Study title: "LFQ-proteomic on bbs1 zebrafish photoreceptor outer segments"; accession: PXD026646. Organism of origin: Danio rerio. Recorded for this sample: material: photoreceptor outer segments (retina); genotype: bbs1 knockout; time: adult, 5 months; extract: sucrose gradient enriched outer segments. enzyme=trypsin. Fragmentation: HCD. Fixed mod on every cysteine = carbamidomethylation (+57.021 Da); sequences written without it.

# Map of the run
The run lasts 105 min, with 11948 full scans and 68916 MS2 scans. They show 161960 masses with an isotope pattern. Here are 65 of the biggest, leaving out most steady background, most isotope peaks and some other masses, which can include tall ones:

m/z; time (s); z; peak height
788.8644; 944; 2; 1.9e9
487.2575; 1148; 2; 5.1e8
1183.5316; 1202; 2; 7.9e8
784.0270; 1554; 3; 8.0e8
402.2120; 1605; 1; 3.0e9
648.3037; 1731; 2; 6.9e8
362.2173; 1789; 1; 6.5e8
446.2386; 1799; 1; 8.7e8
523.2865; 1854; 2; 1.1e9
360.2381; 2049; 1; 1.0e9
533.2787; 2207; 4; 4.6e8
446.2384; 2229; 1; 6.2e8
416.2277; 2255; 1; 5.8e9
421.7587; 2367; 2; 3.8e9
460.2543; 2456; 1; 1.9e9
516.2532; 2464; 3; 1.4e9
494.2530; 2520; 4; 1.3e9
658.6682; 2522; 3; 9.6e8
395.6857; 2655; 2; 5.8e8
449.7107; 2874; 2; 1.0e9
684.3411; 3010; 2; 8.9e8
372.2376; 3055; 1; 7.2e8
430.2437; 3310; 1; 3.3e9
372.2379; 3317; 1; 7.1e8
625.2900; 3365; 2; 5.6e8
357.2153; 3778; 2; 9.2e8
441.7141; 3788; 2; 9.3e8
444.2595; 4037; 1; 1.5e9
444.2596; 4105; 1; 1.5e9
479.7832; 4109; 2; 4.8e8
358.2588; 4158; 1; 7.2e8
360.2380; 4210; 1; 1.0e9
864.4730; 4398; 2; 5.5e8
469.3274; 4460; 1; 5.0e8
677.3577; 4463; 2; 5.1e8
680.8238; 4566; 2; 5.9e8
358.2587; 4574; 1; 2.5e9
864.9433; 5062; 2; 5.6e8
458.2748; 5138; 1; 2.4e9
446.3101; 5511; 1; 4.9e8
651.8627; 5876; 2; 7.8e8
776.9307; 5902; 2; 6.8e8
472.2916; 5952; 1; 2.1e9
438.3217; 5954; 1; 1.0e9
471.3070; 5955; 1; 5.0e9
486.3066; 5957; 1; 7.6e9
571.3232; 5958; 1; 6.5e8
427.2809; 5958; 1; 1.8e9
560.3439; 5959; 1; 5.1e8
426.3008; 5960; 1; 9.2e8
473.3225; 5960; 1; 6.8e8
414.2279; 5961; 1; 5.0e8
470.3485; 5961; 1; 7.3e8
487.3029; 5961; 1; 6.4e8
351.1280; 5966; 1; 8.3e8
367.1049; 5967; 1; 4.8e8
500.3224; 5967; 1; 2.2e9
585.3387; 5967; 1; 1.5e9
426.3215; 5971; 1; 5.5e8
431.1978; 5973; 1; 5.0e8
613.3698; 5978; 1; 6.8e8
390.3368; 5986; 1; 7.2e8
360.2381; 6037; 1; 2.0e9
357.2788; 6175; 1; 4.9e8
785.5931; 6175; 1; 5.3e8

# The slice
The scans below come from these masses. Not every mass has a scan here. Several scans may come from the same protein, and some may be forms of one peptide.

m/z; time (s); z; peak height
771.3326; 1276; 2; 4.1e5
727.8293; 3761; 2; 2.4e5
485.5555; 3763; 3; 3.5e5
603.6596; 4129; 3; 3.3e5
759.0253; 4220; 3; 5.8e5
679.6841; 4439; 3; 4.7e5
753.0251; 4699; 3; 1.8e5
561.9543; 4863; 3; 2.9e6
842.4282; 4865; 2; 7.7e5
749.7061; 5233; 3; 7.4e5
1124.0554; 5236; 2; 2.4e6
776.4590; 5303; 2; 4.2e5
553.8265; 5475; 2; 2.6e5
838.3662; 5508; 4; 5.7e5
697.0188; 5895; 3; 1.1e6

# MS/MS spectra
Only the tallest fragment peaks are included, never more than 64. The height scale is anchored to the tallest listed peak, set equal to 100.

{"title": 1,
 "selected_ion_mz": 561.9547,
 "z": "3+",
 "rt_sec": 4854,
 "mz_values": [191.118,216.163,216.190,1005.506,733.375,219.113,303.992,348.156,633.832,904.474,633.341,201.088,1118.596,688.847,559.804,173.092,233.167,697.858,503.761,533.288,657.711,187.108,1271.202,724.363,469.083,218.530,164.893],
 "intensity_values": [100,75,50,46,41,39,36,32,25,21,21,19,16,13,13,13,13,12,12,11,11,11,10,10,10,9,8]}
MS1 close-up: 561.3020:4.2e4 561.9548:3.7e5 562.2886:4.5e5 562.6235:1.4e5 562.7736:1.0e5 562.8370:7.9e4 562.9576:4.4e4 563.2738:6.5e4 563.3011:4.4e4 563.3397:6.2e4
Top hit: AFAEFLTEEIKEEK - high
Source protein: Complement component 1 Q subcomponent-binding protein, mitochondrial (c1qbp, F1R3F7)
Marked peaks:
533.288 → y4
904.474 → y7
1005.506 → y8
1118.596 → y9
559.804 → y9²⁺
633.341 → y10²⁺
697.858 → y11²⁺
733.375 → y12²⁺
219.113 → b2
688.847 → y11-H2O²⁺
724.363 → y12-H2O²⁺
191.118 → a2
173.092 → int(AE-CO)
201.088 → int(AE)
348.156 → int(FAE)

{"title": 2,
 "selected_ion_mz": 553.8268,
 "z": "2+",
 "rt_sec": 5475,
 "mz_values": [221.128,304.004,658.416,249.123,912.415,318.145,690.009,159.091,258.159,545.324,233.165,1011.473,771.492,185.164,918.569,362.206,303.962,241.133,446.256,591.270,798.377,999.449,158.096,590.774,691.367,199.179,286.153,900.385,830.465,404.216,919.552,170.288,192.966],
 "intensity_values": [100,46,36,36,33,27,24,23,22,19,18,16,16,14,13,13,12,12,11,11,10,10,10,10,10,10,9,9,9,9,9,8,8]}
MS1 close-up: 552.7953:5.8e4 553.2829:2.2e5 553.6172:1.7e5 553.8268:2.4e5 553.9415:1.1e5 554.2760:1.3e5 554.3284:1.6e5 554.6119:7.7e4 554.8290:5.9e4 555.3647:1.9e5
Top hit: STFLLVLDAK - high
Source protein: Carotenoid-cleaving dioxygenase, mitochondrial (bco2a, F1QU45)
Marked peaks:
446.256 → y4
545.324 → y5
658.416 → y6
771.492 → y7
918.569 → y8
318.145 → b3-H2O

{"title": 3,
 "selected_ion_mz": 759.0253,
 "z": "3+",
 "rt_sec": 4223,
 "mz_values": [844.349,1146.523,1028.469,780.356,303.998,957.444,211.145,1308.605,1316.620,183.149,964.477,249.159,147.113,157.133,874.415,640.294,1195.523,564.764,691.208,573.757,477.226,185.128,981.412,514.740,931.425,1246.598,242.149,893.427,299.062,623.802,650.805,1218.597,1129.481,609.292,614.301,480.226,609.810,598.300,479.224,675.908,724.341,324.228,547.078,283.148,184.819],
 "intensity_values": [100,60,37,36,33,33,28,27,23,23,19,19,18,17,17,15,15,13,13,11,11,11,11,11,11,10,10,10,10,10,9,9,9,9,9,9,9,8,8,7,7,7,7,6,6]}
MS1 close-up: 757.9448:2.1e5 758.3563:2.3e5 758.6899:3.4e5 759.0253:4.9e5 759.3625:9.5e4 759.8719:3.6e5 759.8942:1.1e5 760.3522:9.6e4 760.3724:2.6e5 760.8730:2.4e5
Top hit: FVVHDFEGTGGVALGM[+15.9949]YNTDK with an M+2 precursor - high
Source protein: Isocitrate dehydrogenase [NADP] (idh1, Q802Y2)
Marked peaks:
147.113 → y1
477.226 → y4
640.294 → y5
844.349 → y7
957.444 → y8
479.224 → y8²⁺
1028.469 → y9
514.740 → y9²⁺
598.300 → b5
874.415 → b7
931.425 → b8
1146.523 → b11
573.757 → b11²⁺
1316.620 → b13
780.356 → y7-CH4SO
964.477 → y9-CH4SO
564.764 → b11-H2O²⁺
614.301 → b12-H2O²⁺
157.133 → int(AL-CO)
185.128 → int(AL)
242.149 → int(ALG)

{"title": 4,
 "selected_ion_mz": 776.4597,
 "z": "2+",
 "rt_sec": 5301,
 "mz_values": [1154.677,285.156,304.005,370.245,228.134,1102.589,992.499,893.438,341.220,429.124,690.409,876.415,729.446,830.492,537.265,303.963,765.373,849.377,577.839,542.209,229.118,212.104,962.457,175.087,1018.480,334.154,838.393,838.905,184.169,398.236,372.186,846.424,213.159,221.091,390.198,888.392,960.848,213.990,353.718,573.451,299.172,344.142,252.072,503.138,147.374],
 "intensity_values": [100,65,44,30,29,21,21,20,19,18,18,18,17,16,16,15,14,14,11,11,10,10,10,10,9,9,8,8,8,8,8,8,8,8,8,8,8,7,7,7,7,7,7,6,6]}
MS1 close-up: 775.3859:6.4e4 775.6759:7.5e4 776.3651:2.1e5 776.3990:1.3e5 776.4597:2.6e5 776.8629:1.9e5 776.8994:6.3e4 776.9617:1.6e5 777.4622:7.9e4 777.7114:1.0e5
Top hit: VQGLPNITPLVSSVK - fairly high
Source protein: Carotenoid-cleaving dioxygenase, mitochondrial (bco2a, F1QU45)
Marked peaks:
729.446 → y7
830.492 → y8
1154.677 → y11
577.839 → y11²⁺
228.134 → b2
285.156 → b3
398.236 → b4
370.245 → a4
299.172 → int(QGL)

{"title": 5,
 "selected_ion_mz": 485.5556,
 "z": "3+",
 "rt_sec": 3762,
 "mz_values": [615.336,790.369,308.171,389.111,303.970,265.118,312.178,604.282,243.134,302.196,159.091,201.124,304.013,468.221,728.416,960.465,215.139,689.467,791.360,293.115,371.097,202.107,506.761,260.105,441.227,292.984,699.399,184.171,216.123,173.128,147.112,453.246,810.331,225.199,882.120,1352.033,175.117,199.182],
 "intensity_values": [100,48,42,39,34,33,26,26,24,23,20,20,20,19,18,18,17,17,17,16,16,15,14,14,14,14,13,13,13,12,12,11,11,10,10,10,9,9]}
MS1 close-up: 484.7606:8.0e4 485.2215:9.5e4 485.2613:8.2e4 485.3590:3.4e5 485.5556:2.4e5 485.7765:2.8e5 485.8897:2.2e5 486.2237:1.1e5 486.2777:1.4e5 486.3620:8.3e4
Top hit: YEAMGIWYEHR - high
Source protein: Isocitrate dehydrogenase [NADP] (idh1, Q802Y2)
Marked peaks:
175.117 → y1
312.178 → y2
441.227 → y3
604.282 → y4
790.369 → y5
960.465 → y7
293.115 → b2
265.118 → a2
260.105 → int(AMG)
159.091 → W immonium

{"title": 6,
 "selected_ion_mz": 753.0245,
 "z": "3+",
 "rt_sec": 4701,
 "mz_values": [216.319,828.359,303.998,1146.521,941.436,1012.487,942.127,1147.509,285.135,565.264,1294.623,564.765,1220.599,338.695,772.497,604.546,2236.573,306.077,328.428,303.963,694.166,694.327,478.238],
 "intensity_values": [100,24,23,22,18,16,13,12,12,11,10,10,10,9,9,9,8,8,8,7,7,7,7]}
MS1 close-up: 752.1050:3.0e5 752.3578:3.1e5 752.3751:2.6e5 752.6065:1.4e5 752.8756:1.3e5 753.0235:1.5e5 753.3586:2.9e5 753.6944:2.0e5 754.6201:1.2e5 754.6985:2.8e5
Top hit: FVVHDFEGTGGVALGMYNTDK - low
Source protein: Isocitrate dehydrogenase [NADP] (idh1, Q802Y2), if the peptide is right
Marked peaks:
828.359 → y7
941.436 → y8
1012.487 → y9
1146.521 → b11
564.765 → b11-H2O²⁺
565.264 → b11-H2O²⁺ iso1

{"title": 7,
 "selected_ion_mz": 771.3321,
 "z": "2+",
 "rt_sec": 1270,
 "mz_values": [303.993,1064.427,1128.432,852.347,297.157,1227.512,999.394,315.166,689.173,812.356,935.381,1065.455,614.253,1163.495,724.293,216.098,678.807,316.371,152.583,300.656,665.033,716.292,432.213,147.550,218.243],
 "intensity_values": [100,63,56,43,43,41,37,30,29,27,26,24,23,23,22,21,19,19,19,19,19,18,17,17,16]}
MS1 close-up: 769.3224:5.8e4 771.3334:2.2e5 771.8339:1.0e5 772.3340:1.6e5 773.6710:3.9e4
Top hit: AGSVVEM[+15.9949]QGDEM[+15.9949]TR - fairly high
Source protein: Isocitrate dehydrogenase [NADP] (idh1, Q802Y2)
Marked peaks:
724.293 → y6
852.347 → y7
999.394 → y8
1128.432 → y9
614.253 → y10²⁺
216.098 → b3
315.166 → b4
1064.427 → y9-CH4SO
1163.495 → y10-CH4SO
297.157 → b4-H2O

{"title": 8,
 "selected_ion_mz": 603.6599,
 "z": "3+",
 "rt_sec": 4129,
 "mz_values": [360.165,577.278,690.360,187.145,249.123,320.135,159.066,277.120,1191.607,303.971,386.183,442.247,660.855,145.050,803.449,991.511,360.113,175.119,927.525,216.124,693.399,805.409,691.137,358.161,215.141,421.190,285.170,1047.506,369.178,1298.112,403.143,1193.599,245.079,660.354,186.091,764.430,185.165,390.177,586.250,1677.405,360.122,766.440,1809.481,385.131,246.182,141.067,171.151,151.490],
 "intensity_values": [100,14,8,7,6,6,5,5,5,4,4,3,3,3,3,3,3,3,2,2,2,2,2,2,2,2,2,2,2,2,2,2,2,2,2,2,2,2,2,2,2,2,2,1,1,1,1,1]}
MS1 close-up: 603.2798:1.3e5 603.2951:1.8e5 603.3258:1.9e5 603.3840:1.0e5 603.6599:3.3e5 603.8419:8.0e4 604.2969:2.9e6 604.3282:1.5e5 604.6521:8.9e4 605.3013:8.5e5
Top hit: FEVLKPTDNASVNFVK with an M+1 precursor - fairly high
Source protein: Carotenoid-cleaving dioxygenase, mitochondrial (bco2a, F1QU45)
Marked peaks:
246.182 → y2
693.399 → y6
764.430 → y7
1191.607 → y11
660.354 → y12²⁺
277.120 → b2
249.123 → a2
660.855 → y12²⁺ iso1

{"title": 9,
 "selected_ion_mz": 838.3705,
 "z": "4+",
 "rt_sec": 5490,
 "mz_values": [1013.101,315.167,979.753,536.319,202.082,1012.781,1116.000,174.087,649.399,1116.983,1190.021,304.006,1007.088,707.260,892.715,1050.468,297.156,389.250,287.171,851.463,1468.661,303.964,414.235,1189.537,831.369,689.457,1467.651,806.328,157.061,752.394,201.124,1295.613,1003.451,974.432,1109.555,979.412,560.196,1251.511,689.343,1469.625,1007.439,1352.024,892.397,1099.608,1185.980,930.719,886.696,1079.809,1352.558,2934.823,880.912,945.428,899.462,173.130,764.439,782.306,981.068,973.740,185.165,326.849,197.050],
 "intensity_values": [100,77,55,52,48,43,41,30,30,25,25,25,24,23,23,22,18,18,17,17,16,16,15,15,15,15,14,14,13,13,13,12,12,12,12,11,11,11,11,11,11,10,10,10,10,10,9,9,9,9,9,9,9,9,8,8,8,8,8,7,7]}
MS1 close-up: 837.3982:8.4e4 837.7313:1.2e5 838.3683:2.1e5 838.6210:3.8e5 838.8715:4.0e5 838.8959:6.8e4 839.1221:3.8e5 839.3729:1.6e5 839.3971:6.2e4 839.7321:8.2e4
Top hit: NSLVFDCHFPEDEVGHGDGEEESDIFTIR - high
Source protein: Complement component 1 Q subcomponent-binding protein, mitochondrial (c1qbp, F1R3F7)
Marked peaks:
389.250 → y3
536.319 → y4
649.399 → y5
764.439 → y6
851.463 → y7
1109.555 → y9
1295.613 → y11
1467.651 → y13
831.369 → y15²⁺
880.912 → y16²⁺
945.428 → y17²⁺
1116.000 → y20²⁺
1189.537 → y21²⁺
892.397 → y23³⁺
930.719 → y24³⁺
979.753 → y25³⁺
1012.781 → y26³⁺
1050.468 → y27³⁺
202.082 → b2
315.167 → b3
414.235 → b4
1185.980 → b21²⁺
297.156 → b3-H2O
174.087 → a2
287.171 → a3
173.130 → int(SL-CO)
201.124 → int(SL)
560.196 → int(FDCH)
1468.661 → y13 iso1

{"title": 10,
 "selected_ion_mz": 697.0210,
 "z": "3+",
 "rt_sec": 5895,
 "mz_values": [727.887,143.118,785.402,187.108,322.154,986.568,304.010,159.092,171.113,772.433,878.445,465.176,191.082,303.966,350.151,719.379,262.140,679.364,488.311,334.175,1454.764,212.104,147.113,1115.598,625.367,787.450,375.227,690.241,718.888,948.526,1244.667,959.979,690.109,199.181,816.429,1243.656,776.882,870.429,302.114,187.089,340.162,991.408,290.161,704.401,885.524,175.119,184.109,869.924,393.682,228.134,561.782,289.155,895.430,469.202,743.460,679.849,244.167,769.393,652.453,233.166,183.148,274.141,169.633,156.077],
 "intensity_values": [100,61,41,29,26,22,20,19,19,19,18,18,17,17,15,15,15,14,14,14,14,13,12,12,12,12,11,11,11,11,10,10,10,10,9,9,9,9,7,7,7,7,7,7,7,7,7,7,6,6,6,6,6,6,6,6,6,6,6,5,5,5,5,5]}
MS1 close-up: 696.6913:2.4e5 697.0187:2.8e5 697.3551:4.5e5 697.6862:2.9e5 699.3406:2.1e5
Top hit: GIYWDPNQETIFHLIDK - high
Source protein: Carotenoid-cleaving dioxygenase, mitochondrial (bco2a, F1QU45)
Marked peaks:
147.113 → y1
262.140 → y2
375.227 → y3
488.311 → y4
625.367 → y5
772.433 → y6
885.524 → y7
986.568 → y8
1115.598 → y9
1243.656 → y10
679.364 → y11²⁺
1454.764 → y12
727.887 → y12²⁺
785.402 → y13²⁺
878.445 → y14²⁺
959.979 → y15²⁺
171.113 → b2
334.175 → b3
718.888 → y12-H2O²⁺
719.379 → y12-NH3²⁺
776.882 → y13-NH3²⁺
869.924 → y14-NH3²⁺
143.118 → a2
184.109 → int(PN-CO)
212.104 → int(PN)
302.114 → int(WD)
322.154 → int(YW-CO)
340.162 → int(PNQ)
350.151 → int(YW)
465.176 → int(YWD)
469.202 → int(PNQE)
159.092 → W immonium
870.429 → y14-NH3²⁺ iso1
1244.667 → y10 iso1

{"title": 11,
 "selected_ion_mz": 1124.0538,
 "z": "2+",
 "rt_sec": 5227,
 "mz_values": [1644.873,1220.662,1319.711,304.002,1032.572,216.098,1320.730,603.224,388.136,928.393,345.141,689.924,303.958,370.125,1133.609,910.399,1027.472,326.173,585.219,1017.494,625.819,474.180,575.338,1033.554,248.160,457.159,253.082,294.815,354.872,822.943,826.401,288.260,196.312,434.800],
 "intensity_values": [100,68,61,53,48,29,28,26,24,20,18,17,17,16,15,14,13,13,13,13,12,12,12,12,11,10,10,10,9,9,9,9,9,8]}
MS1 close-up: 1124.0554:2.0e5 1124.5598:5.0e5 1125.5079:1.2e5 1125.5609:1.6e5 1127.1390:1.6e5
Top hit: SQEEEPDIVSTPNFVVEVTK - high
Source protein: Complement component 1 Q subcomponent-binding protein, mitochondrial (c1qbp, F1R3F7)
Marked peaks:
248.160 → y2
575.338 → y5
1032.572 → y9
1133.609 → y10
1220.662 → y11
1319.711 → y12
1644.873 → y15
822.943 → y15²⁺
216.098 → b2
345.141 → b3
474.180 → b4
603.224 → b5
928.393 → b8
1027.472 → b9
457.159 → b4-NH3
585.219 → b5-H2O
326.173 → int(PDI)
370.125 → int(EEE-H2O)
388.136 → int(EEE)

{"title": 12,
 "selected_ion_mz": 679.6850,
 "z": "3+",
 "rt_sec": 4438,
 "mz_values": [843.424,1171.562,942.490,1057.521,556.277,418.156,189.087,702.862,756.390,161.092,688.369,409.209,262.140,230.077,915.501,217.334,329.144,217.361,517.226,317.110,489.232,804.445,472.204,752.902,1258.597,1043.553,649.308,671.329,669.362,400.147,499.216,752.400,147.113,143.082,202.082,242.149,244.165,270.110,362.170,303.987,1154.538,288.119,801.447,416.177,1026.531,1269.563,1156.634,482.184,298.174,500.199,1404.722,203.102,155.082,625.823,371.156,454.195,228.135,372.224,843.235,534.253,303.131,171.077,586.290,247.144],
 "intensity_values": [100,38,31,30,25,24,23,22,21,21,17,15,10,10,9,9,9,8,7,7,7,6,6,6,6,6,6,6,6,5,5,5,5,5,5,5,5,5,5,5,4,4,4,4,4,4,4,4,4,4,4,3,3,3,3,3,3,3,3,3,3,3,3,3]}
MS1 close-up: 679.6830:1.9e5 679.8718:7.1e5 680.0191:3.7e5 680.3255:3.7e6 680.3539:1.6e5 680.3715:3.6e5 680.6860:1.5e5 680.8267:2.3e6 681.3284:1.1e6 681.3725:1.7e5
Top hit: ATDFVVPGPGTVEMTYKPK - fairly high
Source protein: Isocitrate dehydrogenase [NADP] (idh1, Q802Y2)
Marked peaks:
147.113 → y1
244.165 → y2
625.823 → y11²⁺
1404.722 → y13
702.862 → y13²⁺
752.400 → y14²⁺
288.119 → b3
534.253 → b5
155.082 → b2-H2O
270.110 → b3-H2O
752.902 → y14²⁺ iso1
Probably mixed in: TSNDVSSIFFDK [z=2] - b2 189.087, y2 262.140, b3 303.131, y3 409.209, b4 418.156, b5 517.226, y4 556.277, y5 669.362, y6 756.390, y7 843.424, y8 942.490, y9 1057.521, y10 1171.562, y11 1258.597

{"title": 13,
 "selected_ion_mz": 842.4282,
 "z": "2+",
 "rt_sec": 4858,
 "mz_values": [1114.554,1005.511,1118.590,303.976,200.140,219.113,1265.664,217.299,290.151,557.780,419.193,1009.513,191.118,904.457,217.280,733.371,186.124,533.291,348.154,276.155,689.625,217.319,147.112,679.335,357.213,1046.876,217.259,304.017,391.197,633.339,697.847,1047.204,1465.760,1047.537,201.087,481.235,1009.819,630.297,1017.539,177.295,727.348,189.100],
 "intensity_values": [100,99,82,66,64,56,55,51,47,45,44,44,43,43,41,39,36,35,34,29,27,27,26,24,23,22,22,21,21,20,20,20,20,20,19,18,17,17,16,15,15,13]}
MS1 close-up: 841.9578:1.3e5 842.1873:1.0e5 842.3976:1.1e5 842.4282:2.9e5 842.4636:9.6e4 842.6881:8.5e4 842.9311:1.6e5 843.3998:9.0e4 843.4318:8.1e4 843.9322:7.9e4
Same neutral mass as scan 1, at another charge and at about the same time. Shared peaks include that scan's b2, y4, y7, y8, y9, y10²⁺, y11²⁺ and y12²⁺.
Top hit: AFAEFLTEEIKEEK - high
Source protein: Complement component 1 Q subcomponent-binding protein, mitochondrial (c1qbp, F1R3F7)
Marked peaks:
147.112 → y1
276.155 → y2
533.291 → y4
904.457 → y7
1005.511 → y8
1118.590 → y9
1265.664 → y10
633.339 → y10²⁺
697.847 → y11²⁺
1465.760 → y12
733.371 → y12²⁺
219.113 → b2
290.151 → b3
419.193 → b4
679.335 → b6
191.118 → a2
391.197 → a4
201.087 → int(AE)
348.154 → int(FAE)

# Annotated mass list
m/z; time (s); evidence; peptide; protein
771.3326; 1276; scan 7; AGSVVEM[+15.9949]QGDEM[+15.9949]TR; idh1
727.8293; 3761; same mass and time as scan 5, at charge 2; YEAMGIWYEHR; idh1
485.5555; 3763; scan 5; YEAMGIWYEHR; idh1
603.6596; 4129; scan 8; FEVLKPTDNASVNFVK with an M+1 precursor; bco2a
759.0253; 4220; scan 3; FVVHDFEGTGGVALGM[+15.9949]YNTDK with an M+2 precursor; idh1
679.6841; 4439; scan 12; ATDFVVPGPGTVEMTYKPK; idh1
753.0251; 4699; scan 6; FVVHDFEGTGGVALGMYNTDK (uncertain); idh1, if the peptide is right
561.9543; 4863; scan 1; AFAEFLTEEIKEEK; c1qbp
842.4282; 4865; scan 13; AFAEFLTEEIKEEK; c1qbp
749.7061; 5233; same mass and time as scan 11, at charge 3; SQEEEPDIVSTPNFVVEVTK; c1qbp
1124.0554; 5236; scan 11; SQEEEPDIVSTPNFVVEVTK; c1qbp
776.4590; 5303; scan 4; VQGLPNITPLVSSVK; bco2a
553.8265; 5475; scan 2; STFLLVLDAK; bco2a
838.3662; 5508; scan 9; NSLVFDCHFPEDEVGHGDGEEESDIFTIR; c1qbp
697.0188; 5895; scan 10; GIYWDPNQETIFHLIDK; bco2a

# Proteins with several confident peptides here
- Scans 1, 9, 11 and 13: 3 peptides of Complement component 1 Q subcomponent-binding protein, mitochondrial (c1qbp, F1R3F7). These scans cover residues 71-84, 143-162 and 167-195 of its 270 residues.
- Scans 2, 4, 8 and 10: 4 peptides of Carotenoid-cleaving dioxygenase, mitochondrial (bco2a, F1QU45). These scans cover residues 44-58, 161-176, 314-330 and 537-546 of its 572 residues.
- Scans 3, 5, 7 and 12: 4 peptides of Isocitrate dehydrogenase [NADP] (idh1, Q802Y2). These scans cover residues 21-34, 155-173, 181-201 and 253-263 of its 429 residues. Scan 6 may belong here too.